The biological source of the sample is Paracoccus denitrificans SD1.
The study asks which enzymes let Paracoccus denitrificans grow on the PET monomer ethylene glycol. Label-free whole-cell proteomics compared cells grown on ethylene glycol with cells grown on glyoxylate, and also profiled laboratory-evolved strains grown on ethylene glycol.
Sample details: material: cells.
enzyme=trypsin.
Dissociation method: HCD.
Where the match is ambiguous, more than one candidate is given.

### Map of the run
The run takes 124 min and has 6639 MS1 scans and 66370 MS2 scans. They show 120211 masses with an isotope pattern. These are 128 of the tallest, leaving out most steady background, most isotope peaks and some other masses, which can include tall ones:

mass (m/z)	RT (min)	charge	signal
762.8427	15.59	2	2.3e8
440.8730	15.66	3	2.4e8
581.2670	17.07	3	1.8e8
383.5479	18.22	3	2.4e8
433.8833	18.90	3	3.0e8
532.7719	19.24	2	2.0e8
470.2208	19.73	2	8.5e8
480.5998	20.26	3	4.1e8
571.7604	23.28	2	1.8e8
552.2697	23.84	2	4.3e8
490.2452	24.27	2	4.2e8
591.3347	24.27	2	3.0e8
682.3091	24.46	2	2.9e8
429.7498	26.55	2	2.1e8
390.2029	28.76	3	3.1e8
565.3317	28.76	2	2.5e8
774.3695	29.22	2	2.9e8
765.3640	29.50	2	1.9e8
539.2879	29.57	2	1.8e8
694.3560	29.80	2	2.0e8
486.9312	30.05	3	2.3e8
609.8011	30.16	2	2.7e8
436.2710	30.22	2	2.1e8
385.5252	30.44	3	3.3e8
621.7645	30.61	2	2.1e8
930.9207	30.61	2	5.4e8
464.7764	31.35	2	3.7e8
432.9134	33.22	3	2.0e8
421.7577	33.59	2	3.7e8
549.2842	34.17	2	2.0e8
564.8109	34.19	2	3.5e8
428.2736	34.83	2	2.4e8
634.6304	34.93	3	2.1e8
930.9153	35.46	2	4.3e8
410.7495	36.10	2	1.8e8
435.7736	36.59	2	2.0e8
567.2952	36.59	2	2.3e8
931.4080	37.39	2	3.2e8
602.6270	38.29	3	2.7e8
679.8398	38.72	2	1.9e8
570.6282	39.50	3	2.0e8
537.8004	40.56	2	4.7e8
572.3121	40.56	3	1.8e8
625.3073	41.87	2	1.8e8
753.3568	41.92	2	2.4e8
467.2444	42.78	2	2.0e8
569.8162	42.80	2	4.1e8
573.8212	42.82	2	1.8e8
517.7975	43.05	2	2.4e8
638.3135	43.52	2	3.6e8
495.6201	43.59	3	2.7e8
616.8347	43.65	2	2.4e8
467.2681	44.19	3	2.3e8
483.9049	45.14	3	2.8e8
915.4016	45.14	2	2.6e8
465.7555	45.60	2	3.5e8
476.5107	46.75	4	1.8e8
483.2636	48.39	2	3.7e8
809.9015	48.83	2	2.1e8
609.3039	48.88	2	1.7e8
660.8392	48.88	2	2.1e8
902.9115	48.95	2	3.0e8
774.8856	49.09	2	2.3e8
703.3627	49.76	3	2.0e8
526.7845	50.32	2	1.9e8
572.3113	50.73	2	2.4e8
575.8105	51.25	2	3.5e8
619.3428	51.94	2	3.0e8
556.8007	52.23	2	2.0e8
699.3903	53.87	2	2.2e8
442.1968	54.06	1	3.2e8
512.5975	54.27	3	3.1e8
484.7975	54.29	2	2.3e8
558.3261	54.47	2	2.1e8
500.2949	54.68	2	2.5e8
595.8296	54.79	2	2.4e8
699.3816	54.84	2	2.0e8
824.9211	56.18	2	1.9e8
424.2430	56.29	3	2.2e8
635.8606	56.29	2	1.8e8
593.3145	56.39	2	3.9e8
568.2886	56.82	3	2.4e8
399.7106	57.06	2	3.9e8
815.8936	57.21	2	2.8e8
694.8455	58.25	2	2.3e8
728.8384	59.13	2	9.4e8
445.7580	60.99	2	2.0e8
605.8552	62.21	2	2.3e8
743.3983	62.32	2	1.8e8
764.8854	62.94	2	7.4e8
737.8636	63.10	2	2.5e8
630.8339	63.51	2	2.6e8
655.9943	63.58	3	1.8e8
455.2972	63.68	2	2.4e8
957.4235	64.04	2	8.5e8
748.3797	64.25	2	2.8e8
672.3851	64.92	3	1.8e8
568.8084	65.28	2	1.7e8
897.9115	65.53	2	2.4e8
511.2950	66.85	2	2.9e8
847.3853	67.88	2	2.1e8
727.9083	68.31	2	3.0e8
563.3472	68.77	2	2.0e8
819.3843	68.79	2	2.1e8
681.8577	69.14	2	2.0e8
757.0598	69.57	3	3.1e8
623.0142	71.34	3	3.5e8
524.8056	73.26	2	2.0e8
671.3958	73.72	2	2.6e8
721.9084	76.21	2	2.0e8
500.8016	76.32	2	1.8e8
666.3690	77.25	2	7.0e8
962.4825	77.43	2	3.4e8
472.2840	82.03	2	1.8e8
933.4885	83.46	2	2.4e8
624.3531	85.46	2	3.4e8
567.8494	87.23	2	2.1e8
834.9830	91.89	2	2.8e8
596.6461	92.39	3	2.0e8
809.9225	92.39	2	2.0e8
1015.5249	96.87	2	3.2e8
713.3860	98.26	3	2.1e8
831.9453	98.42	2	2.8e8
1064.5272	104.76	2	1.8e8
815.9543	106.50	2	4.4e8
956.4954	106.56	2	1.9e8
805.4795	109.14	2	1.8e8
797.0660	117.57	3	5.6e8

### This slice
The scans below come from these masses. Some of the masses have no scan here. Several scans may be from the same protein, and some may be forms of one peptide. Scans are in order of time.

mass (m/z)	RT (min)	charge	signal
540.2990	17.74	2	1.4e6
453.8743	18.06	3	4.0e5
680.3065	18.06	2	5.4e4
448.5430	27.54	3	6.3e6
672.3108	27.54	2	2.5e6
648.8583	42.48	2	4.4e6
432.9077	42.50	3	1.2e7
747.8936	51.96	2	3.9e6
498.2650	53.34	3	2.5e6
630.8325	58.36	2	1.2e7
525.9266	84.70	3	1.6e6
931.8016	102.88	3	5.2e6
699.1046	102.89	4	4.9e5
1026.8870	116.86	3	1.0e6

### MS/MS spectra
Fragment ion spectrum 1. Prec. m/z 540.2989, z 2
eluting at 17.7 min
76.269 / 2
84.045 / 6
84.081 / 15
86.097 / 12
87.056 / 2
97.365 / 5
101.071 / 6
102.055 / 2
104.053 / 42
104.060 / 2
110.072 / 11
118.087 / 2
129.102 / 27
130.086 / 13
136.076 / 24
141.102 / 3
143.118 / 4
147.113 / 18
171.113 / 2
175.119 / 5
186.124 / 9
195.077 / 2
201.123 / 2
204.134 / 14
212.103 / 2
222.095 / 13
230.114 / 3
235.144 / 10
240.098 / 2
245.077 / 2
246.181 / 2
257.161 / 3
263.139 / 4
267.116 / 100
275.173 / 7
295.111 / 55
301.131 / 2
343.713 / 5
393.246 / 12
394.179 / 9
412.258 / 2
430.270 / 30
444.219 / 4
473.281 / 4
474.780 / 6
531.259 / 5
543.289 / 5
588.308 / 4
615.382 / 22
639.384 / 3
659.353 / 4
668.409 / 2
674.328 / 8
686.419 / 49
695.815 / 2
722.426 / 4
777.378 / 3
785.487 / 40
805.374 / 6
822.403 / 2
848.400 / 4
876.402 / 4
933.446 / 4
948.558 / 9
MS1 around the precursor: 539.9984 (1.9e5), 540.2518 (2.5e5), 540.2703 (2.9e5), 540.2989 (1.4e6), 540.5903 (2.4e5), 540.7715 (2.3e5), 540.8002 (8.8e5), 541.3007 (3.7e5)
Candidates:
* MYVAGKPSVK, probability 99%
Annotation:
76.269 / 2 [none]
84.045 / 6 [none]
84.081 / 15 [immonium K-17]
86.097 / 12 [none]
87.056 / 2 [none]
97.365 / 5 [none]
101.071 / 6 [none]
102.055 / 2 [none]
104.053 / 42 [immonium M]
104.060 / 2 [none]
110.072 / 11 [none]
118.087 / 2 [none]
129.102 / 27 [y1-18]
130.086 / 13 [y1-17]
136.076 / 24 [immonium Y]
141.102 / 3 [none]
143.118 / 4 [int. VA-28]
147.113 / 18 [y1]
171.113 / 2 [int. VA]
175.119 / 5 [none]
186.124 / 9 [int. GK]
195.077 / 2 [none]
201.123 / 2 [none]
204.134 / 14 [none]
212.103 / 2 [none]
222.095 / 13 [none]
230.114 / 3 [none]
235.144 / 10 [int. YV-28]
240.098 / 2 [none]
245.077 / 2 [none]
246.181 / 2 [y2]
257.161 / 3 [int. AGK]
263.139 / 4 [int. YV]
267.116 / 100 [a2]
275.173 / 7 [none]
295.111 / 55 [b2]
301.131 / 2 [none]
343.713 / 5 [y7^2]
393.246 / 12 [y8^2]
394.179 / 9 [b3]
412.258 / 2 [y4-18]
430.270 / 30 [y4]
444.219 / 4 [none]
473.281 / 4 [none]
474.780 / 6 [y9^2]
531.259 / 5 [none]
543.289 / 5 [none]
588.308 / 4 [none]
615.382 / 22 [y6]
639.384 / 3 [none]
659.353 / 4 [none]
668.409 / 2 [y7-18]
674.328 / 8 [none]
686.419 / 49 [y7]
695.815 / 2 [none]
722.426 / 4 [none]
777.378 / 3 [none]
785.487 / 40 [y8]
805.374 / 6 [none]
822.403 / 2 [none]
848.400 / 4 [none]
876.402 / 4 [none]
933.446 / 4 [none]
948.558 / 9 [y9]

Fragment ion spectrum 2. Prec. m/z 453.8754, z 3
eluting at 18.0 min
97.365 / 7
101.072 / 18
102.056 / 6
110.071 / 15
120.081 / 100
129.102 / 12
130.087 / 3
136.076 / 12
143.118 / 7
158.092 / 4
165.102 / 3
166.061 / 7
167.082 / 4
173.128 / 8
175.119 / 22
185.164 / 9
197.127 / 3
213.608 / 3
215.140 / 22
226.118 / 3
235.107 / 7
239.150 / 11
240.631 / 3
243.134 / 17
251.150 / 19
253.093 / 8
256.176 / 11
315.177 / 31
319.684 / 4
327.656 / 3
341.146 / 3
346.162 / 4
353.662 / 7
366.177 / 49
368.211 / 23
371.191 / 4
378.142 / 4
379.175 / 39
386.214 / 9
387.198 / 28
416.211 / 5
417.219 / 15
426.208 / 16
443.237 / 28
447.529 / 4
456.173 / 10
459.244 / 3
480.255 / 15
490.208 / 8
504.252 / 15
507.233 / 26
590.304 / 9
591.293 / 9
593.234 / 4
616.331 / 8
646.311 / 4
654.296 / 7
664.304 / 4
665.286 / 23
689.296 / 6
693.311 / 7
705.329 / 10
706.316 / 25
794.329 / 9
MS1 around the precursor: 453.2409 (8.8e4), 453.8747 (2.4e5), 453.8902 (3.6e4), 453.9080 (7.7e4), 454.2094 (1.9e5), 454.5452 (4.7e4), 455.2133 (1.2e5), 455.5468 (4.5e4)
Candidates:
* IHDPQDFQGM(+15.99)R, probability 99%
Annotation:
97.365 / 7 [none]
101.072 / 18 [immonium Q]
102.056 / 6 [none]
110.071 / 15 [immonium H]
120.081 / 100 [immonium F]
129.102 / 12 [none]
130.087 / 3 [none]
136.076 / 12 [none]
143.118 / 7 [none]
158.092 / 4 [y1-17]
165.102 / 3 [none]
166.061 / 7 [none]
167.082 / 4 [none]
173.128 / 8 [none]
175.119 / 22 [y1]
185.164 / 9 [none]
197.127 / 3 [none]
213.608 / 3 [none]
215.140 / 22 [none]
226.118 / 3 [int. PQ]
235.107 / 7 [none]
239.150 / 11 [none]
240.631 / 3 [none]
243.134 / 17 [none]
251.150 / 19 [b2]
253.093 / 8 [int. HD]
256.176 / 11 [none]
315.177 / 31 [y3-64]
319.684 / 4 [none]
327.656 / 3 [y5^2]
341.146 / 3 [int. DPQ]
346.162 / 4 [none]
353.662 / 7 [b6^2]
366.177 / 49 [b3]
368.211 / 23 [none]
371.191 / 4 [none]
378.142 / 4 [none]
379.175 / 39 [y3]
386.214 / 9 [none]
387.198 / 28 [none]
416.211 / 5 [none]
417.219 / 15 [none]
426.208 / 16 [none]
443.237 / 28 [y4-64]
447.529 / 4 [none]
456.173 / 10 [int. DPQD]
459.244 / 3 [none]
480.255 / 15 [none]
490.208 / 8 [y4-17]
504.252 / 15 [none]
507.233 / 26 [y4]
590.304 / 9 [y5-64]
591.293 / 9 [b5]
593.234 / 4 [none]
616.331 / 8 [none]
646.311 / 4 [none]
654.296 / 7 [none]
664.304 / 4 [none]
665.286 / 23 [none]
689.296 / 6 [none]
693.311 / 7 [none]
705.329 / 10 [y6-64]
706.316 / 25 [b6]
794.329 / 9 [none]
Probable co-eluting peptide: AHHLPANLSGGQR [z=3] - b3 346.162, y4 417.219, b4 459.244, y5 504.252

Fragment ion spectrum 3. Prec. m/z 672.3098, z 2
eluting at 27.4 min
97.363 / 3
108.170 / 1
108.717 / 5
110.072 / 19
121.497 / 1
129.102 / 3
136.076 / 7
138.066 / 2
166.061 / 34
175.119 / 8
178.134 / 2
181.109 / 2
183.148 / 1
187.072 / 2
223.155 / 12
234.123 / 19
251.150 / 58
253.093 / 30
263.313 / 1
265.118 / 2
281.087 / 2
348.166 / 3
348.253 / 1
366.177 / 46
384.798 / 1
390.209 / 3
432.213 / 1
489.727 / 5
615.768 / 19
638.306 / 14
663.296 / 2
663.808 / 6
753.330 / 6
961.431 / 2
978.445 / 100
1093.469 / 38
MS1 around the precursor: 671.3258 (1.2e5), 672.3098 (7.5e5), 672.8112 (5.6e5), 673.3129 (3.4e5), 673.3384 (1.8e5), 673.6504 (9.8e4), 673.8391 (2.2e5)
Relative to scan 2, this peptide measures about 16.00 Da lighter. Shared peaks include that scan's b2, b3 and y1.
Candidates:
* IHDPQDFQGMR, probability 99%
Annotation:
97.363 / 3 [none]
108.170 / 1 [none]
108.717 / 5 [none]
110.072 / 19 [immonium H]
121.497 / 1 [none]
129.102 / 3 [none]
136.076 / 7 [none]
138.066 / 2 [none]
166.061 / 34 [none]
175.119 / 8 [y1]
178.134 / 2 [none]
181.109 / 2 [none]
183.148 / 1 [none]
187.072 / 2 [none]
223.155 / 12 [a2]
234.123 / 19 [none]
251.150 / 58 [b2]
253.093 / 30 [int. HD]
263.313 / 1 [none]
265.118 / 2 [none]
281.087 / 2 [none]
348.166 / 3 [b3-18]
348.253 / 1 [none]
366.177 / 46 [b3]
384.798 / 1 [none]
390.209 / 3 [none]
432.213 / 1 [none]
489.727 / 5 [y8^2]
615.768 / 19 [y10^2]
638.306 / 14 [y5]
663.296 / 2 [none]
663.808 / 6 [none]
753.330 / 6 [y6]
961.431 / 2 [none]
978.445 / 100 [y8]
1093.469 / 38 [y9]

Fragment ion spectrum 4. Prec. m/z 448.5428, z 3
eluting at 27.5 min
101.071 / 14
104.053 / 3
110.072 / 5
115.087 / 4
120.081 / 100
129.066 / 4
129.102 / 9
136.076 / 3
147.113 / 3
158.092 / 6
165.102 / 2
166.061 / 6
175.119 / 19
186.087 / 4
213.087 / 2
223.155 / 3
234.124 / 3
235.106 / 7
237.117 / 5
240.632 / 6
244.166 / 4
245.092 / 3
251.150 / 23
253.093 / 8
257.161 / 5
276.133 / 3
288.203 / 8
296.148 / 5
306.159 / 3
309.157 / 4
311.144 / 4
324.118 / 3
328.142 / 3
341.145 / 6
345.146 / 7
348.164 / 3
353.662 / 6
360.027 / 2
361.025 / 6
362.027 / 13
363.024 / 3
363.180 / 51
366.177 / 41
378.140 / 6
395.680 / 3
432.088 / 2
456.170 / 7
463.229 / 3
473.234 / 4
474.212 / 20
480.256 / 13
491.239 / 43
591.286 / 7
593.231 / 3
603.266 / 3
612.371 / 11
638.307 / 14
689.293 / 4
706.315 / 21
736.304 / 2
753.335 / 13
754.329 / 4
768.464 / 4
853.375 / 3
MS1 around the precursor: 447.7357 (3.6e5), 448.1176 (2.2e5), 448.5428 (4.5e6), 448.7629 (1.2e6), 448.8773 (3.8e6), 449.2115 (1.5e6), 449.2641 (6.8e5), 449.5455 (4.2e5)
The same neutral mass as scan 3, at another charge and at about the same time. The peaks in common include scan 3's b2, b3, y1, y5 and y6.
Candidates:
* IHDPQDFQGMR, probability 99%
Annotation:
101.071 / 14 [immonium Q]
104.053 / 3 [immonium M]
110.072 / 5 [immonium H]
115.087 / 4 [none]
120.081 / 100 [immonium F]
129.066 / 4 [none]
129.102 / 9 [none]
136.076 / 3 [none]
147.113 / 3 [none]
158.092 / 6 [y1-17]
165.102 / 2 [none]
166.061 / 6 [none]
175.119 / 19 [y1]
186.087 / 4 [int. QG]
213.087 / 2 [int. DP]
223.155 / 3 [a2]
234.124 / 3 [none]
235.106 / 7 [none]
237.117 / 5 [none]
240.632 / 6 [none]
244.166 / 4 [none]
245.092 / 3 [none]
251.150 / 23 [b2]
253.093 / 8 [int. HD]
257.161 / 5 [none]
276.133 / 3 [int. FQ]
288.203 / 8 [none]
296.148 / 5 [b5^2]
306.159 / 3 [y2]
309.157 / 4 [none]
311.144 / 4 [y5-17^2]
324.118 / 3 [none]
328.142 / 3 [none]
341.145 / 6 [int. DPQ]
345.146 / 7 [b6-17^2]
348.164 / 3 [b3-18]
353.662 / 6 [b6^2]
360.027 / 2 [none]
361.025 / 6 [none]
362.027 / 13 [none]
363.024 / 3 [none]
363.180 / 51 [y3]
366.177 / 41 [b3]
378.140 / 6 [none]
395.680 / 3 [none]
432.088 / 2 [none]
456.170 / 7 [int. DPQD]
463.229 / 3 [b4]
473.234 / 4 [none]
474.212 / 20 [y4-17]
480.256 / 13 [none]
491.239 / 43 [y4]
591.286 / 7 [b5]
593.231 / 3 [none]
603.266 / 3 [none]
612.371 / 11 [none]
638.307 / 14 [y5]
689.293 / 4 [b6-17]
706.315 / 21 [b6]
736.304 / 2 [y6-17]
753.335 / 13 [y6]
754.329 / 4 [none]
768.464 / 4 [none]
853.375 / 3 [none]

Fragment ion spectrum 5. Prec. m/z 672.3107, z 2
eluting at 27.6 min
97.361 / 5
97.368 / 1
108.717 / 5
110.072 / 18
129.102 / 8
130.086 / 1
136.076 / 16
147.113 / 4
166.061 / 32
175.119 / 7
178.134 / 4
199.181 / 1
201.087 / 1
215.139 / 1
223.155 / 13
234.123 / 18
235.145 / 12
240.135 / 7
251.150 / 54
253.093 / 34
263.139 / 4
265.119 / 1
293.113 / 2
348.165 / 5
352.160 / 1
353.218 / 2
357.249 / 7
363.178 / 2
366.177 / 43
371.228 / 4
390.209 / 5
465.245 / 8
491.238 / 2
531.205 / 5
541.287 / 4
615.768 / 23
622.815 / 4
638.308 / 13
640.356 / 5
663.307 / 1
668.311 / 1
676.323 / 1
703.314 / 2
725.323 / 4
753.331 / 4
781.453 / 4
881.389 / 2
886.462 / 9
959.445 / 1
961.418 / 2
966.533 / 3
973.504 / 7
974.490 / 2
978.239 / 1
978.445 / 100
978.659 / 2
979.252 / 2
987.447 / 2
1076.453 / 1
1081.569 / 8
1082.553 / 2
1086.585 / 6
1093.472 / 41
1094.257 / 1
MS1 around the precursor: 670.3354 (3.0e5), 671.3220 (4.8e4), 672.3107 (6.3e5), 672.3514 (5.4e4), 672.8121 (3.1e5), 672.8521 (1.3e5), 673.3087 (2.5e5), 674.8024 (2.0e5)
The same neutral mass as scan 4, in a different charge state and at about the same time. Shared peaks include scan 4's b2, b3, y1, y3, y4, y5 and y6.
Candidates:
* IHDPQDFQGMR, probability 99%
Annotation:
97.361 / 5 [none]
97.368 / 1 [none]
108.717 / 5 [none]
110.072 / 18 [immonium H]
129.102 / 8 [none]
130.086 / 1 [none]
136.076 / 16 [none]
147.113 / 4 [none]
166.061 / 32 [none]
175.119 / 7 [y1]
178.134 / 4 [none]
199.181 / 1 [none]
201.087 / 1 [none]
215.139 / 1 [none]
223.155 / 13 [a2]
234.123 / 18 [none]
235.145 / 12 [none]
240.135 / 7 [none]
251.150 / 54 [b2]
253.093 / 34 [int. HD]
263.139 / 4 [none]
265.119 / 1 [none]
293.113 / 2 [none]
348.165 / 5 [b3-18]
352.160 / 1 [none]
353.218 / 2 [none]
357.249 / 7 [none]
363.178 / 2 [y3]
366.177 / 43 [b3]
371.228 / 4 [none]
390.209 / 5 [none]
465.245 / 8 [none]
491.238 / 2 [y4]
531.205 / 5 [none]
541.287 / 4 [none]
615.768 / 23 [y10^2]
622.815 / 4 [none]
638.308 / 13 [y5]
640.356 / 5 [none]
663.307 / 1 [precursor-18^2]
668.311 / 1 [none]
676.323 / 1 [none]
703.314 / 2 [none]
725.323 / 4 [none]
753.331 / 4 [y6]
781.453 / 4 [none]
881.389 / 2 [y7]
886.462 / 9 [none]
959.445 / 1 [none]
961.418 / 2 [y8-17]
966.533 / 3 [none]
973.504 / 7 [none]
974.490 / 2 [none]
978.239 / 1 [none]
978.445 / 100 [y8]
978.659 / 2 [none]
979.252 / 2 [none]
987.447 / 2 [none]
1076.453 / 1 [y9-17]
1081.569 / 8 [none]
1082.553 / 2 [none]
1086.585 / 6 [none]
1093.472 / 41 [y9]
1094.257 / 1 [none]
Probable co-eluting peptide: VYDGQSSHLPIK [z=2] - y1 147.113, b2 263.139, y3 357.249, y7 781.453, y9 966.533, b9 987.447, y10 1081.569

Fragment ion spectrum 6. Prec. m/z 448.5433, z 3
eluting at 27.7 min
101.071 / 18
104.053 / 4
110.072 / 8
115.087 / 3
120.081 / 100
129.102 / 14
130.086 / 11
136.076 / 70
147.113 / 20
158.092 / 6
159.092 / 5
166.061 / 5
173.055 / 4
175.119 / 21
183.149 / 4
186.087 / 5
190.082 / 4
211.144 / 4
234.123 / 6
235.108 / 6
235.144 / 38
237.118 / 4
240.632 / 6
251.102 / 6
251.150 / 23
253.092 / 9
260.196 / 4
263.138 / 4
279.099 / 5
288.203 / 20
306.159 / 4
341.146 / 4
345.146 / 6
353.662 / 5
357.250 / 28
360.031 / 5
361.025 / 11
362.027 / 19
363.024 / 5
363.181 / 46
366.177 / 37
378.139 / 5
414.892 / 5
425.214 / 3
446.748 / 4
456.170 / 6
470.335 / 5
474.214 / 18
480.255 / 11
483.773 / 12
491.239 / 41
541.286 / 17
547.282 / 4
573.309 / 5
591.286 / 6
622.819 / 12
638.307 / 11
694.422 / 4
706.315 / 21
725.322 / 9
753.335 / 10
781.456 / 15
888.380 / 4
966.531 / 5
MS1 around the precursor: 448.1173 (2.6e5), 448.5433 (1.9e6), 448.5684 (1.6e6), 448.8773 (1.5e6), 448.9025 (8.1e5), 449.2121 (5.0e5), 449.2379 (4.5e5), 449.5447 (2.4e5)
Same neutral mass as scan 5, in a different charge state and at about the same time. The peaks in common include that scan's b2, b3, y1, y3, y4, y5 and y6.
Candidates:
* IHDPQDFQGMR, probability 99%
Annotation:
101.071 / 18 [immonium Q]
104.053 / 4 [immonium M]
110.072 / 8 [immonium H]
115.087 / 3 [none]
120.081 / 100 [immonium F]
129.102 / 14 [none]
130.086 / 11 [none]
136.076 / 70 [none]
147.113 / 20 [none]
158.092 / 6 [y1-17]
159.092 / 5 [none]
166.061 / 5 [none]
173.055 / 4 [none]
175.119 / 21 [y1]
183.149 / 4 [none]
186.087 / 5 [int. QG]
190.082 / 4 [none]
211.144 / 4 [none]
234.123 / 6 [none]
235.108 / 6 [none]
235.144 / 38 [none]
237.118 / 4 [none]
240.632 / 6 [none]
251.102 / 6 [none]
251.150 / 23 [b2]
253.092 / 9 [int. HD]
260.196 / 4 [none]
263.138 / 4 [none]
279.099 / 5 [none]
288.203 / 20 [none]
306.159 / 4 [y2]
341.146 / 4 [int. DPQ]
345.146 / 6 [b6-17^2]
353.662 / 5 [b6^2]
357.250 / 28 [none]
360.031 / 5 [none]
361.025 / 11 [none]
362.027 / 19 [none]
363.024 / 5 [none]
363.181 / 46 [y3]
366.177 / 37 [b3]
378.139 / 5 [none]
414.892 / 5 [none]
425.214 / 3 [none]
446.748 / 4 [none]
456.170 / 6 [int. DPQD]
470.335 / 5 [none]
474.214 / 18 [y4-17]
480.255 / 11 [none]
483.773 / 12 [none]
491.239 / 41 [y4]
541.286 / 17 [none]
547.282 / 4 [none]
573.309 / 5 [none]
591.286 / 6 [b5]
622.819 / 12 [none]
638.307 / 11 [y5]
694.422 / 4 [none]
706.315 / 21 [b6]
725.322 / 9 [none]
753.335 / 10 [y6]
781.456 / 15 [none]
888.380 / 4 [none]
966.531 / 5 [none]
Probable co-eluting peptide: VYDGQSSHLPIK [z=3] - y1 147.113, y2 260.196, b2 263.138, y3 357.250, y4 470.335, y6 694.422, y7 781.456, y9 966.531

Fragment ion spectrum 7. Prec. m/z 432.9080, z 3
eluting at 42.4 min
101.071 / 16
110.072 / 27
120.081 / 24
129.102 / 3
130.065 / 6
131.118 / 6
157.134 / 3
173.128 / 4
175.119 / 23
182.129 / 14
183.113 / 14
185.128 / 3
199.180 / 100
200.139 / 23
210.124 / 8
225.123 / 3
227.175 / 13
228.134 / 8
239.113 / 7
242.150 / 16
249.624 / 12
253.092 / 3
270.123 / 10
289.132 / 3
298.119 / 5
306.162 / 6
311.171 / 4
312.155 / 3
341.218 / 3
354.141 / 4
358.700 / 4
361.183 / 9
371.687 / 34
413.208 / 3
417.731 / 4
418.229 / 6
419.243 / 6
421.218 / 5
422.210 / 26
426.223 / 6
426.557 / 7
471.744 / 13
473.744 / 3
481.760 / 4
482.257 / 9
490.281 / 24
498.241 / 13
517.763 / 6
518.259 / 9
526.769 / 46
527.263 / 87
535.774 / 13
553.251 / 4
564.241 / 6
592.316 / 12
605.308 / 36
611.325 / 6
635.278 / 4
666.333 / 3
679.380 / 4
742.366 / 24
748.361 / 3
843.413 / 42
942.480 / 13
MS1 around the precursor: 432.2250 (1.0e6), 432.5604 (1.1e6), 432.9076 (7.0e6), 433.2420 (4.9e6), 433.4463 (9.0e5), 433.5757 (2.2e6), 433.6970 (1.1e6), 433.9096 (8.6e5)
Candidates:
* LIQVTHDALMR, probability 99%
Annotation:
101.071 / 16 [immonium Q]
110.072 / 27 [immonium H]
120.081 / 24 [none]
129.102 / 3 [none]
130.065 / 6 [none]
131.118 / 6 [none]
157.134 / 3 [int. AL-28]
173.128 / 4 [none]
175.119 / 23 [y1]
182.129 / 14 [none]
183.113 / 14 [none]
185.128 / 3 [int. AL]
199.180 / 100 [a2]
200.139 / 23 [int. QV-28]
210.124 / 8 [y3^2]
225.123 / 3 [none]
227.175 / 13 [b2]
228.134 / 8 [int. QV]
239.113 / 7 [int. TH]
242.150 / 16 [int. IQ]
249.624 / 12 [none]
253.092 / 3 [int. HD]
270.123 / 10 [none]
289.132 / 3 [y2-17]
298.119 / 5 [none]
306.162 / 6 [y2]
311.171 / 4 [none]
312.155 / 3 [none]
341.218 / 3 [int. IQV]
354.141 / 4 [int. THD]
358.700 / 4 [none]
361.183 / 9 [none]
371.687 / 34 [y6^2]
413.208 / 3 [y7-18^2]
417.731 / 4 [none]
418.229 / 6 [none]
419.243 / 6 [y3]
421.218 / 5 [none]
422.210 / 26 [y7^2]
426.223 / 6 [none]
426.557 / 7 [none]
471.744 / 13 [y8^2]
473.744 / 3 [none]
481.760 / 4 [none]
482.257 / 9 [none]
490.281 / 24 [y4]
498.241 / 13 [none]
517.763 / 6 [none]
518.259 / 9 [none]
526.769 / 46 [y9-18^2]
527.263 / 87 [y9-17^2]
535.774 / 13 [y9^2]
553.251 / 4 [none]
564.241 / 6 [none]
592.316 / 12 [y10^2]
605.308 / 36 [y5]
611.325 / 6 [none]
635.278 / 4 [none]
666.333 / 3 [none]
679.380 / 4 [none]
742.366 / 24 [y6]
748.361 / 3 [none]
843.413 / 42 [y7]
942.480 / 13 [y8]

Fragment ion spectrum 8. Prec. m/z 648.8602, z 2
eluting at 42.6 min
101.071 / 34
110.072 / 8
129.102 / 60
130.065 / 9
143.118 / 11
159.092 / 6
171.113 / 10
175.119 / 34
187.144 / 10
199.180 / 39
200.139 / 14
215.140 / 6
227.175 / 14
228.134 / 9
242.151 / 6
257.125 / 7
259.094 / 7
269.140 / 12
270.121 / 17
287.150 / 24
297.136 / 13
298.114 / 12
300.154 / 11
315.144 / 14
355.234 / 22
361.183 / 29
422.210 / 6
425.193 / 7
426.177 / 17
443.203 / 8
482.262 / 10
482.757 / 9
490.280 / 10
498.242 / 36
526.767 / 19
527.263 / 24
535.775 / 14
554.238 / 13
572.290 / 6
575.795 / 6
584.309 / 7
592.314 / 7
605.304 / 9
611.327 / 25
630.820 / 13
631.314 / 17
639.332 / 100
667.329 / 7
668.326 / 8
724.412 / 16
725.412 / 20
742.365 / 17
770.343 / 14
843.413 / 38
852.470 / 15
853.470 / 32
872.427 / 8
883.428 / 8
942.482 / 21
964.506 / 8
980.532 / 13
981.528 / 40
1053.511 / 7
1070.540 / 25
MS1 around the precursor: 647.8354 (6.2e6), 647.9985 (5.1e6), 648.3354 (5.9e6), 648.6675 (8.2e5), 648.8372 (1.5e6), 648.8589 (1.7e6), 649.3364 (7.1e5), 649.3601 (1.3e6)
Same neutral mass as scan 7, at another charge and at about the same time. Shared peaks include that scan's y4, y5, y6, y7, y7^2, y8, y9^2 and y10^2.
Candidates:
* LIQVTHDALMR, probability 99%
Annotation:
101.071 / 34 [immonium Q]
110.072 / 8 [immonium H]
129.102 / 60 [none]
130.065 / 9 [none]
143.118 / 11 [none]
159.092 / 6 [none]
171.113 / 10 [none]
175.119 / 34 [y1]
187.144 / 10 [none]
199.180 / 39 [a2]
200.139 / 14 [none]
215.140 / 6 [none]
227.175 / 14 [b2]
228.134 / 9 [none]
242.151 / 6 [none]
257.125 / 7 [none]
259.094 / 7 [none]
269.140 / 12 [none]
270.121 / 17 [none]
287.150 / 24 [none]
297.136 / 13 [none]
298.114 / 12 [none]
300.154 / 11 [int. DAL]
315.144 / 14 [none]
355.234 / 22 [b3]
361.183 / 29 [none]
422.210 / 6 [y7^2]
425.193 / 7 [none]
426.177 / 17 [none]
443.203 / 8 [none]
482.262 / 10 [none]
482.757 / 9 [none]
490.280 / 10 [y4]
498.242 / 36 [none]
526.767 / 19 [y9-18^2]
527.263 / 24 [y9-17^2]
535.775 / 14 [y9^2]
554.238 / 13 [none]
572.290 / 6 [none]
575.795 / 6 [none]
584.309 / 7 [none]
592.314 / 7 [y10^2]
605.304 / 9 [y5]
611.327 / 25 [none]
630.820 / 13 [none]
631.314 / 17 [none]
639.332 / 100 [none]
667.329 / 7 [none]
668.326 / 8 [none]
724.412 / 16 [none]
725.412 / 20 [none]
742.365 / 17 [y6]
770.343 / 14 [none]
843.413 / 38 [y7]
852.470 / 15 [none]
853.470 / 32 [none]
872.427 / 8 [none]
883.428 / 8 [none]
942.482 / 21 [y8]
964.506 / 8 [none]
980.532 / 13 [none]
981.528 / 40 [none]
1053.511 / 7 [y9-17]
1070.540 / 25 [y9]
Probable co-eluting peptide: QWQQLLHGER [z=2] - b2 315.144, y3 361.183, b3 443.203, y4 498.242, y5 611.327, y6 724.412, y7 852.470, y8 980.532

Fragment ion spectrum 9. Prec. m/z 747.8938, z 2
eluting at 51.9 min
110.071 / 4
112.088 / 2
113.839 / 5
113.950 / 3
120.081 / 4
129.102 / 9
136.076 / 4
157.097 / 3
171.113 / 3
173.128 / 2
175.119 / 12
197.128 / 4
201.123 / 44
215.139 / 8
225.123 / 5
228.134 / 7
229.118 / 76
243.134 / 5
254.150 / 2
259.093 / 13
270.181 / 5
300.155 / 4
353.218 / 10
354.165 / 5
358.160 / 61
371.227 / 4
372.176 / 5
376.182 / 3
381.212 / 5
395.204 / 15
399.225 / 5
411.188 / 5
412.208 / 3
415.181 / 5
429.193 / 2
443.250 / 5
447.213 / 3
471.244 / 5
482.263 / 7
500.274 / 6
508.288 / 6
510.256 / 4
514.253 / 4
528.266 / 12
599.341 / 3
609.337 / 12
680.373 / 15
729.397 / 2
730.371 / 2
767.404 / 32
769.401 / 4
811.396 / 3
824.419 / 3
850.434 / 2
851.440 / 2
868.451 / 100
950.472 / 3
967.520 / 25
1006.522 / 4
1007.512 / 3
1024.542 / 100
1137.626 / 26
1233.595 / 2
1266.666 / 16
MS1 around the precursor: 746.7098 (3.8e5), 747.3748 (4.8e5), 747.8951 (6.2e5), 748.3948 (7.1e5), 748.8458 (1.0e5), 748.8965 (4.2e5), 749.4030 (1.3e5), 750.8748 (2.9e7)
Candidates:
* VEELGVTSATIGYR, probability 99%
Annotation:
110.071 / 4 [none]
112.088 / 2 [immonium R-17]
113.839 / 5 [none]
113.950 / 3 [none]
120.081 / 4 [none]
129.102 / 9 [int. GV-28]
136.076 / 4 [immonium Y]
157.097 / 3 [int. GV]
171.113 / 3 [int. LG]
173.128 / 2 [none]
175.119 / 12 [y1]
197.128 / 4 [int. TI-18]
201.123 / 44 [a2]
215.139 / 8 [int. TI]
225.123 / 5 [int. EL-18]
228.134 / 7 [none]
229.118 / 76 [b2]
243.134 / 5 [int. EL]
254.150 / 2 [none]
259.093 / 13 [int. EE]
270.181 / 5 [int. LGV]
300.155 / 4 [int. ELG]
353.218 / 10 [none]
354.165 / 5 [int. EEL-18]
358.160 / 61 [b3]
371.227 / 4 [int. LGVT]
372.176 / 5 [int. EEL]
376.182 / 3 [none]
381.212 / 5 [none]
395.204 / 15 [y3]
399.225 / 5 [int. ELGV]
411.188 / 5 [none]
412.208 / 3 [none]
415.181 / 5 [none]
429.193 / 2 [none]
443.250 / 5 [a4]
447.213 / 3 [none]
471.244 / 5 [b4]
482.263 / 7 [none]
500.274 / 6 [a5]
508.288 / 6 [y4]
510.256 / 4 [b5-18]
514.253 / 4 [none]
528.266 / 12 [b5]
599.341 / 3 [none]
609.337 / 12 [y5]
680.373 / 15 [y6]
729.397 / 2 [none]
730.371 / 2 [none]
767.404 / 32 [y7]
769.401 / 4 [none]
811.396 / 3 [none]
824.419 / 3 [none]
850.434 / 2 [y8-18]
851.440 / 2 [y8-18 13C]
868.451 / 100 [y8]
950.472 / 3 [none]
967.520 / 25 [y9]
1006.522 / 4 [y10-18]
1007.512 / 3 [y10-17]
1024.542 / 100 [y10]
1137.626 / 26 [y11]
1233.595 / 2 [none]
1266.666 / 16 [y12]

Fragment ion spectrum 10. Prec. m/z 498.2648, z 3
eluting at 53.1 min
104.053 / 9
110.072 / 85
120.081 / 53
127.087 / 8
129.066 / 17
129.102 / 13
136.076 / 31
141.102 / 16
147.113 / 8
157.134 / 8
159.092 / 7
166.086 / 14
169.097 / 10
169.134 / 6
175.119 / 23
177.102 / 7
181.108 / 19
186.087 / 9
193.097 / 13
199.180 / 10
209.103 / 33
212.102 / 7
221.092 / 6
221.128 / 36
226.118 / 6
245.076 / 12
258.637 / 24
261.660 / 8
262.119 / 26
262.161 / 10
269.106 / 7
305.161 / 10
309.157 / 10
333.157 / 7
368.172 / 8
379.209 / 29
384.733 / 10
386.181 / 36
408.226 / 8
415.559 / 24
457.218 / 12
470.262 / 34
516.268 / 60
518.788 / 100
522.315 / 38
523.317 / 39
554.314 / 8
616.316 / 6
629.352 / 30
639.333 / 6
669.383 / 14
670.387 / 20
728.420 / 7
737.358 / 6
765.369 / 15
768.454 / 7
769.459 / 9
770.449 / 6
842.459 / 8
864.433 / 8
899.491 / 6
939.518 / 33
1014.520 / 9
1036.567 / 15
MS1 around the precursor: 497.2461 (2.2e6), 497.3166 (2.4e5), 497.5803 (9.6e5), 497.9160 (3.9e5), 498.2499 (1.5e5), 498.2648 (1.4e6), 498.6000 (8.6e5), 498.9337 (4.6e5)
Candidates:
* TFHAPPNVLHFGR, probability 99%
Annotation:
104.053 / 9 [none]
110.072 / 85 [immonium H]
120.081 / 53 [immonium F]
127.087 / 8 [none]
129.066 / 17 [none]
129.102 / 13 [none]
136.076 / 31 [none]
141.102 / 16 [int. AP-28]
147.113 / 8 [none]
157.134 / 8 [none]
159.092 / 7 [none]
166.086 / 14 [none]
169.097 / 10 [int. AP]
169.134 / 6 [none]
175.119 / 23 [y1]
177.102 / 7 [none]
181.108 / 19 [int. HA-28]
186.087 / 9 [none]
193.097 / 13 [none]
199.180 / 10 [none]
209.103 / 33 [int. HA]
212.102 / 7 [int. PN]
221.092 / 6 [none]
221.128 / 36 [a2]
226.118 / 6 [none]
245.076 / 12 [none]
258.637 / 24 [y4^2]
261.660 / 8 [none]
262.119 / 26 [none]
262.161 / 10 [none]
269.106 / 7 [none]
305.161 / 10 [none]
309.157 / 10 [int. PPN]
333.157 / 7 [none]
368.172 / 8 [b3-18]
379.209 / 29 [y3]
384.733 / 10 [none]
386.181 / 36 [b3]
408.226 / 8 [int. PPNV]
415.559 / 24 [y11^3]
457.218 / 12 [b4]
470.262 / 34 [y8^2]
516.268 / 60 [y4]
518.788 / 100 [y9^2]
522.315 / 38 [none]
523.317 / 39 [none]
554.314 / 8 [none]
616.316 / 6 [none]
629.352 / 30 [y5]
639.333 / 6 [none]
669.383 / 14 [none]
670.387 / 20 [none]
728.420 / 7 [y6]
737.358 / 6 [none]
765.369 / 15 [b7]
768.454 / 7 [none]
769.459 / 9 [none]
770.449 / 6 [none]
842.459 / 8 [y7]
864.433 / 8 [b8]
899.491 / 6 [none]
939.518 / 33 [y8]
1014.520 / 9 [none]
1036.567 / 15 [y9]

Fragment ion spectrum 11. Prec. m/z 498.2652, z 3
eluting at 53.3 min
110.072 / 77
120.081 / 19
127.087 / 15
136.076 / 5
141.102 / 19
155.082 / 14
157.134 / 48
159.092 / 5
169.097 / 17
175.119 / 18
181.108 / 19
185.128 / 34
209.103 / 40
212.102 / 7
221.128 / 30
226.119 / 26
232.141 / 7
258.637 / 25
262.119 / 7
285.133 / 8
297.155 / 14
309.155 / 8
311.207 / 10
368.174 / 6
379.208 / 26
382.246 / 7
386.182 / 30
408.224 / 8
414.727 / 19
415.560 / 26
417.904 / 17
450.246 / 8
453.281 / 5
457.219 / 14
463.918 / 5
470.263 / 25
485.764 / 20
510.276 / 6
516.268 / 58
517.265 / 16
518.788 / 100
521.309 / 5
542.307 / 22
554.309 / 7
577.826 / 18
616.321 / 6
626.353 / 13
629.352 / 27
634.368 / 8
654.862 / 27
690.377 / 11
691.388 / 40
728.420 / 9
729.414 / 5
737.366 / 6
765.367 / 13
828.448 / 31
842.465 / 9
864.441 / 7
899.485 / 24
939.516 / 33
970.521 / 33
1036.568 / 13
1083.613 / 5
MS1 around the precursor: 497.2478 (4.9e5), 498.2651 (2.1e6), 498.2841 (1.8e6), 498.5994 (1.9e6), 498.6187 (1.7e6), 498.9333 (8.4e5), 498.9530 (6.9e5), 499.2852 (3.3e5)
Same precursor as scan 10 and at about the same time. The peaks in common include scan 10's y5, y6, y7, y8, y8^2, y9, y9^2 and y11^3.
Candidates:
* TFHAPPNVLHFGR, probability 99%
Annotation:
110.072 / 77 [immonium H]
120.081 / 19 [immonium F]
127.087 / 15 [none]
136.076 / 5 [none]
141.102 / 19 [int. AP-28]
155.082 / 14 [none]
157.134 / 48 [none]
159.092 / 5 [none]
169.097 / 17 [int. AP]
175.119 / 18 [y1]
181.108 / 19 [int. HA-28]
185.128 / 34 [none]
209.103 / 40 [int. HA]
212.102 / 7 [int. PN]
221.128 / 30 [a2]
226.119 / 26 [none]
232.141 / 7 [y2]
258.637 / 25 [y4^2]
262.119 / 7 [none]
285.133 / 8 [int. FH]
297.155 / 14 [none]
309.155 / 8 [int. PPN]
311.207 / 10 [none]
368.174 / 6 [b3-18]
379.208 / 26 [y3]
382.246 / 7 [none]
386.182 / 30 [b3]
408.224 / 8 [int. PPNV]
414.727 / 19 [none]
415.560 / 26 [y11^3]
417.904 / 17 [none]
450.246 / 8 [none]
453.281 / 5 [none]
457.219 / 14 [b4]
463.918 / 5 [none]
470.263 / 25 [y8^2]
485.764 / 20 [none]
510.276 / 6 [y9-17^2]
516.268 / 58 [y4]
517.265 / 16 [none]
518.788 / 100 [y9^2]
521.309 / 5 [int. PPNVL]
542.307 / 22 [none]
554.309 / 7 [y10^2]
577.826 / 18 [none]
616.321 / 6 [none]
626.353 / 13 [none]
629.352 / 27 [y5]
634.368 / 8 [none]
654.862 / 27 [none]
690.377 / 11 [none]
691.388 / 40 [none]
728.420 / 9 [y6]
729.414 / 5 [none]
737.366 / 6 [none]
765.367 / 13 [b7]
828.448 / 31 [none]
842.465 / 9 [y7]
864.441 / 7 [b8]
899.485 / 24 [none]
939.516 / 33 [y8]
970.521 / 33 [none]
1036.568 / 13 [y9]
1083.613 / 5 [none]

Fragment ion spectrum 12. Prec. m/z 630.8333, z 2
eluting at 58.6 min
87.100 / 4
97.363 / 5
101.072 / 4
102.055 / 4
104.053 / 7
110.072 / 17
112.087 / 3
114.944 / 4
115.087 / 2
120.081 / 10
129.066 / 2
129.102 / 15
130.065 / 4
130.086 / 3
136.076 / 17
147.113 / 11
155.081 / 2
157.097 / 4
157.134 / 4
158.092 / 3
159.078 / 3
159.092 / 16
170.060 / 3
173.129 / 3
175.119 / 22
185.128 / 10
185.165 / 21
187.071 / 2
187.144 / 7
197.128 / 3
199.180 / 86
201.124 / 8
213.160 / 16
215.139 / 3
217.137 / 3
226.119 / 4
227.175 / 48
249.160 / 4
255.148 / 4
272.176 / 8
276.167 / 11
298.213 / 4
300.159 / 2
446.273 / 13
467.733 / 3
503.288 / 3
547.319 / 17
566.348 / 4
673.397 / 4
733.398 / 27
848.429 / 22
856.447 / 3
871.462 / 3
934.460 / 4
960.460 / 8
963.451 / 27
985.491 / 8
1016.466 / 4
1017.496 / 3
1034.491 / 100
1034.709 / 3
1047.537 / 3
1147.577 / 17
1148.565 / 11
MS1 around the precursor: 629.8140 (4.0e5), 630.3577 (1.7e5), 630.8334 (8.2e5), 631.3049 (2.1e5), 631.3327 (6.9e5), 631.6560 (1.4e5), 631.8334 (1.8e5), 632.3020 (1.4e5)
Candidates:
* ILADDWTAVTR, probability 99%
Annotation:
87.100 / 4 [none]
97.363 / 5 [none]
101.072 / 4 [none]
102.055 / 4 [none]
104.053 / 7 [none]
110.072 / 17 [none]
112.087 / 3 [immonium R-17]
114.944 / 4 [none]
115.087 / 2 [none]
120.081 / 10 [none]
129.066 / 2 [none]
129.102 / 15 [none]
130.065 / 4 [none]
130.086 / 3 [none]
136.076 / 17 [none]
147.113 / 11 [none]
155.081 / 2 [none]
157.097 / 4 [none]
157.134 / 4 [int. LA-28]
158.092 / 3 [y1-17]
159.078 / 3 [int. AD-28]
159.092 / 16 [immonium W]
170.060 / 3 [none]
173.129 / 3 [int. VT-28]
175.119 / 22 [y1]
185.128 / 10 [int. LA]
185.165 / 21 [none]
187.071 / 2 [int. AD]
187.144 / 7 [none]
197.128 / 3 [none]
199.180 / 86 [a2]
201.124 / 8 [int. VT]
213.160 / 16 [none]
215.139 / 3 [none]
217.137 / 3 [none]
226.119 / 4 [none]
227.175 / 48 [b2]
249.160 / 4 [none]
255.148 / 4 [none]
272.176 / 8 [none]
276.167 / 11 [y2]
298.213 / 4 [b3]
300.159 / 2 [none]
446.273 / 13 [y4]
467.733 / 3 [none]
503.288 / 3 [none]
547.319 / 17 [y5]
566.348 / 4 [none]
673.397 / 4 [none]
733.398 / 27 [y6]
848.429 / 22 [y7]
856.447 / 3 [none]
871.462 / 3 [none]
934.460 / 4 [none]
960.460 / 8 [none]
963.451 / 27 [y8]
985.491 / 8 [b9]
1016.466 / 4 [none]
1017.496 / 3 [none]
1034.491 / 100 [y9]
1034.709 / 3 [none]
1047.537 / 3 [none]
1147.577 / 17 [y10]
1148.565 / 11 [none]

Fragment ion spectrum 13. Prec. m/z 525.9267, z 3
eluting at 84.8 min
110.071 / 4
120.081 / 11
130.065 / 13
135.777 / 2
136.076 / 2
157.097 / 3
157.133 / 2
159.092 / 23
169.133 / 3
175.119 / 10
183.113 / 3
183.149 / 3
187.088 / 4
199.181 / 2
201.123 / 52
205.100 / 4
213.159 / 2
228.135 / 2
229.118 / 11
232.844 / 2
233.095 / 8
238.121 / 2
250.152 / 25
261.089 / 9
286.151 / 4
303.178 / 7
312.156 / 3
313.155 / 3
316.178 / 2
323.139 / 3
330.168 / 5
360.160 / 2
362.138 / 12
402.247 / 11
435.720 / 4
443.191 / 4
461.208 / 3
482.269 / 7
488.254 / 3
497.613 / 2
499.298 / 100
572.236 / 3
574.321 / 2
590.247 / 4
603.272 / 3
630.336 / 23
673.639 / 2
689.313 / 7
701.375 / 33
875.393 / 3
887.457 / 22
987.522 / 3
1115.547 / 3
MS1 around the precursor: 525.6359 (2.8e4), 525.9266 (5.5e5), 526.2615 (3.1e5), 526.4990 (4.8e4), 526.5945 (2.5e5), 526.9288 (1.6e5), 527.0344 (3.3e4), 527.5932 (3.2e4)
Candidates: unknown

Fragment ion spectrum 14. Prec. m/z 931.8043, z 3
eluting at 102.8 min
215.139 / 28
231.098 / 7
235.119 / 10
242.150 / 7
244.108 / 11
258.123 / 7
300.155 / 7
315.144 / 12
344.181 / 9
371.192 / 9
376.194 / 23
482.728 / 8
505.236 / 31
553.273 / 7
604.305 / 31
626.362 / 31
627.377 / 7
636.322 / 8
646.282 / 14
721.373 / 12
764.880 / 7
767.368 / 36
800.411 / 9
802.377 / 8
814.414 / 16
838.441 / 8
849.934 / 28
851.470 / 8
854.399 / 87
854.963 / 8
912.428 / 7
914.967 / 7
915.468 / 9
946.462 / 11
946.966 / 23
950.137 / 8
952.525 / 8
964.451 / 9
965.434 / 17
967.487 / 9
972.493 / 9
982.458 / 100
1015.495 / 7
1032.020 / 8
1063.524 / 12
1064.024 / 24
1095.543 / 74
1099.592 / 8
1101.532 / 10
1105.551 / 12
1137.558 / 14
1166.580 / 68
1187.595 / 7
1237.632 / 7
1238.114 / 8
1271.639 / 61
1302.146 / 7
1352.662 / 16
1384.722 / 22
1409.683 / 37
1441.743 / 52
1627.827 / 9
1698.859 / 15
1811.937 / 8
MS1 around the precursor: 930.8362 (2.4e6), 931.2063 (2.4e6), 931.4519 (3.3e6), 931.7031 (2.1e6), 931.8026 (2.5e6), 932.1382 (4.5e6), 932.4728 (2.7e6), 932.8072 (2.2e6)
Candidates:
* GIEAVRPGATFGDIGWAIQSYVESNR, probability 99%
Annotation:
215.139 / 28 [none]
231.098 / 7 [none]
235.119 / 10 [none]
242.150 / 7 [int. IQ]
244.108 / 11 [int. GW]
258.123 / 7 [int. WA]
300.155 / 7 [b3]
315.144 / 12 [int. GWA]
344.181 / 9 [none]
371.192 / 9 [b4]
376.194 / 23 [y3]
482.728 / 8 [y8-18^2]
505.236 / 31 [y4]
553.273 / 7 [none]
604.305 / 31 [y5]
626.362 / 31 [b6]
627.377 / 7 [none]
636.322 / 8 [b13^2]
646.282 / 14 [none]
721.373 / 12 [b15^2]
764.880 / 7 [none]
767.368 / 36 [y6]
800.411 / 9 [none]
802.377 / 8 [none]
814.414 / 16 [b16^2]
838.441 / 8 [none]
849.934 / 28 [b17^2]
851.470 / 8 [b9]
854.399 / 87 [y7]
854.963 / 8 [none]
912.428 / 7 [none]
914.967 / 7 [none]
915.468 / 9 [none]
946.462 / 11 [none]
946.966 / 23 [none]
950.137 / 8 [none]
952.525 / 8 [b10]
964.451 / 9 [y8-18]
965.434 / 17 [y8-17]
967.487 / 9 [none]
972.493 / 9 [none]
982.458 / 100 [y8]
1015.495 / 7 [none]
1032.020 / 8 [none]
1063.524 / 12 [none]
1064.024 / 24 [none]
1095.543 / 74 [y9]
1099.592 / 8 [b11]
1101.532 / 10 [none]
1105.551 / 12 [none]
1137.558 / 14 [none]
1166.580 / 68 [y10]
1187.595 / 7 [none]
1237.632 / 7 [none]
1238.114 / 8 [none]
1271.639 / 61 [b13]
1302.146 / 7 [none]
1352.662 / 16 [y11]
1384.722 / 22 [b14]
1409.683 / 37 [y12]
1441.743 / 52 [b15]
1627.827 / 9 [b16]
1698.859 / 15 [b17]
1811.937 / 8 [b18]

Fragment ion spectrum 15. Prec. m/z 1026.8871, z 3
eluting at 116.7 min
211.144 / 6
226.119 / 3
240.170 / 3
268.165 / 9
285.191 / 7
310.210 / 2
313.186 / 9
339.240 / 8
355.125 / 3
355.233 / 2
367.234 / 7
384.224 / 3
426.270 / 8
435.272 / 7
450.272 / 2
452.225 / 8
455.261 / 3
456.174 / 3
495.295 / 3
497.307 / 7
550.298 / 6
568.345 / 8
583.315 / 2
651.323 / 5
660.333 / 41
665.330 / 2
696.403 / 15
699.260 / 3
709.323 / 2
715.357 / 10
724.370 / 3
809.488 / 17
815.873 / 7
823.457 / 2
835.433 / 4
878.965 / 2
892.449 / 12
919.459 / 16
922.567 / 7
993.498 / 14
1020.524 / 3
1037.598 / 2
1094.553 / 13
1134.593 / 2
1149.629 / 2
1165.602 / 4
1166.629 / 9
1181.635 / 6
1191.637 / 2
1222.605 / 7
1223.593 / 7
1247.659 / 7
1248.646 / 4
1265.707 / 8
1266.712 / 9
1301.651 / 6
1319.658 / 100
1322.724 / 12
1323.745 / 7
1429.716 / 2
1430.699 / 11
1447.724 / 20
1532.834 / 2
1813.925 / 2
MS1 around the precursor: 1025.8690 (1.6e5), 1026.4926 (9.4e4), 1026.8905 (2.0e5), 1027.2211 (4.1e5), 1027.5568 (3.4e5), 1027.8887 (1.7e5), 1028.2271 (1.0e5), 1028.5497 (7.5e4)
Candidates:
* AAGLIAAQILDEVGPLVQPGATTGGLDDFIR, probability 99%
Annotation:
211.144 / 6 [int. PL]
226.119 / 3 [int. QP]
240.170 / 3 [none]
268.165 / 9 [int. GPL]
285.191 / 7 [a4]
310.210 / 2 [int. PLV]
313.186 / 9 [b4]
339.240 / 8 [none]
355.125 / 3 [none]
355.233 / 2 [int. QIL]
367.234 / 7 [int. VGPL]
384.224 / 3 [int. IAAQ]
426.270 / 8 [b5]
435.272 / 7 [y3]
450.272 / 2 [none]
452.225 / 8 [none]
455.261 / 3 [none]
456.174 / 3 [none]
495.295 / 3 [none]
497.307 / 7 [b6]
550.298 / 6 [y4]
568.345 / 8 [b7]
583.315 / 2 [none]
651.323 / 5 [y13-18^2]
660.333 / 41 [y13^2]
665.330 / 2 [y5]
696.403 / 15 [b8]
699.260 / 3 [none]
709.323 / 2 [none]
715.357 / 10 [y14-18^2]
724.370 / 3 [y14^2]
809.488 / 17 [b9]
815.873 / 7 [none]
823.457 / 2 [none]
835.433 / 4 [y7]
878.965 / 2 [y17^2]
892.449 / 12 [y8]
919.459 / 16 [none]
922.567 / 7 [b10]
993.498 / 14 [y9]
1020.524 / 3 [none]
1037.598 / 2 [b11]
1094.553 / 13 [y10]
1134.593 / 2 [none]
1149.629 / 2 [none]
1165.602 / 4 [none]
1166.629 / 9 [b12]
1181.635 / 6 [none]
1191.637 / 2 [none]
1222.605 / 7 [y12]
1223.593 / 7 [none]
1247.659 / 7 [none]
1248.646 / 4 [none]
1265.707 / 8 [b13]
1266.712 / 9 [b13 13C]
1301.651 / 6 [y13-18]
1319.658 / 100 [y13]
1322.724 / 12 [b14]
1323.745 / 7 [none]
1429.716 / 2 [y14-18]
1430.699 / 11 [y14-17]
1447.724 / 20 [y14]
1532.834 / 2 [none]
1813.925 / 2 [y18]

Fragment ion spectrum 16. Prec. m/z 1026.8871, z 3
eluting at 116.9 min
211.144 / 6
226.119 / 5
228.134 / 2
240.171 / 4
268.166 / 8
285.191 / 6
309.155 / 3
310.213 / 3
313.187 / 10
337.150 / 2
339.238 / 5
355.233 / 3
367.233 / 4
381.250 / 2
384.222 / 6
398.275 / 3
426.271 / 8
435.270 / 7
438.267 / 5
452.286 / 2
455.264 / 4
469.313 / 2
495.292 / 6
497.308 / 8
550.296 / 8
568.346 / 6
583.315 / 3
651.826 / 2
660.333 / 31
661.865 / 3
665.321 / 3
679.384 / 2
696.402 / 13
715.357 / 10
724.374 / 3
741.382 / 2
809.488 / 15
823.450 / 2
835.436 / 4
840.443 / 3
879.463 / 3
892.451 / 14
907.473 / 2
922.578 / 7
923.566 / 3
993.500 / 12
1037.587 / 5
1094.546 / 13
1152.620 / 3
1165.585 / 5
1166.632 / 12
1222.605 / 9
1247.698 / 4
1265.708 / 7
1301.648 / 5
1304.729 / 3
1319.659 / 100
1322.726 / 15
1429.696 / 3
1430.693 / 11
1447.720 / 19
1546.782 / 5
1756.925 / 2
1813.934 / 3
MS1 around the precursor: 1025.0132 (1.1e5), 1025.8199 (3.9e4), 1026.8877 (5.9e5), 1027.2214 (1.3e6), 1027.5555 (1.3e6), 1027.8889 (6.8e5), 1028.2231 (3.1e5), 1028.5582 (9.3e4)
The same precursor as scan 15 and at about the same time. Recurring here: that scan's y8, y9, y10, y12, y13, y13^2, y14 and y18.
Candidates:
* AAGLIAAQILDEVGPLVQPGATTGGLDDFIR, probability 99%
Annotation:
211.144 / 6 [int. PL]
226.119 / 5 [int. QP]
228.134 / 2 [int. VQ]
240.171 / 4 [none]
268.166 / 8 [int. GPL]
285.191 / 6 [a4]
309.155 / 3 [none]
310.213 / 3 [int. PLV]
313.187 / 10 [b4]
337.150 / 2 [none]
339.238 / 5 [none]
355.233 / 3 [int. QIL]
367.233 / 4 [int. VGPL]
381.250 / 2 [none]
384.222 / 6 [int. IAAQ]
398.275 / 3 [a5]
426.271 / 8 [b5]
435.270 / 7 [y3]
438.267 / 5 [int. PLVQ]
452.286 / 2 [none]
455.264 / 4 [none]
469.313 / 2 [a6]
495.292 / 6 [none]
497.308 / 8 [b6]
550.296 / 8 [y4]
568.346 / 6 [b7]
583.315 / 3 [none]
651.826 / 2 [y13-17^2]
660.333 / 31 [y13^2]
661.865 / 3 [none]
665.321 / 3 [y5]
679.384 / 2 [b8-17]
696.402 / 13 [b8]
715.357 / 10 [y14-18^2]
724.374 / 3 [none]
741.382 / 2 [none]
809.488 / 15 [b9]
823.450 / 2 [none]
835.436 / 4 [y7]
840.443 / 3 [none]
879.463 / 3 [none]
892.451 / 14 [y8]
907.473 / 2 [y18^2]
922.578 / 7 [b10]
923.566 / 3 [none]
993.500 / 12 [y9]
1037.587 / 5 [b11]
1094.546 / 13 [y10]
1152.620 / 3 [none]
1165.585 / 5 [y11]
1166.632 / 12 [b12]
1222.605 / 9 [y12]
1247.698 / 4 [b13-18]
1265.708 / 7 [b13]
1301.648 / 5 [y13-18]
1304.729 / 3 [b14-18]
1319.659 / 100 [y13]
1322.726 / 15 [b14]
1429.696 / 3 [y14-18]
1430.693 / 11 [y14-17]
1447.720 / 19 [y14]
1546.782 / 5 [y15]
1756.925 / 2 [y17]
1813.934 / 3 [y18]

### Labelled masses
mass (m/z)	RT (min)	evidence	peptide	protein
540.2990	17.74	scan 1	MYVAGKPSVK	map
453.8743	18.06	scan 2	IHDPQDFQGM(+15.99)R	map
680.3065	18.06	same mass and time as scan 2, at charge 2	IHDPQDFQGM(+15.99)R	map
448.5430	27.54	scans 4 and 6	IHDPQDFQGMR	map
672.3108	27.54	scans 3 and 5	IHDPQDFQGMR	map
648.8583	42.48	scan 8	LIQVTHDALMR	map
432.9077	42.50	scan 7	LIQVTHDALMR	map
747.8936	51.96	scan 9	VEELGVTSATIGYR	map
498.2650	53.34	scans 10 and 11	TFHAPPNVLHFGR	map
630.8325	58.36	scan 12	ILADDWTAVTR	map
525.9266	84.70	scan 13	not assigned	-
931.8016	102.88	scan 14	GIEAVRPGATFGDIGWAIQSYVESNR	map
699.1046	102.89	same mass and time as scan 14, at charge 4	GIEAVRPGATFGDIGWAIQSYVESNR	map
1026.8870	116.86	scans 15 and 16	AAGLIAAQILDEVGPLVQPGATTGGLDDFIR	map

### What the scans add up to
- Scans 1, 2, 3, 4, 5, 6, 7, 8, 9, 10, 11, 12, 14, 15 and 16: 8 peptides of Methionine aminopeptidase (map, A1B3H7). These scans cover residues 22-63, 66-79, 127-136, 140-176, 191-203 and 231-241 of its 276 residues.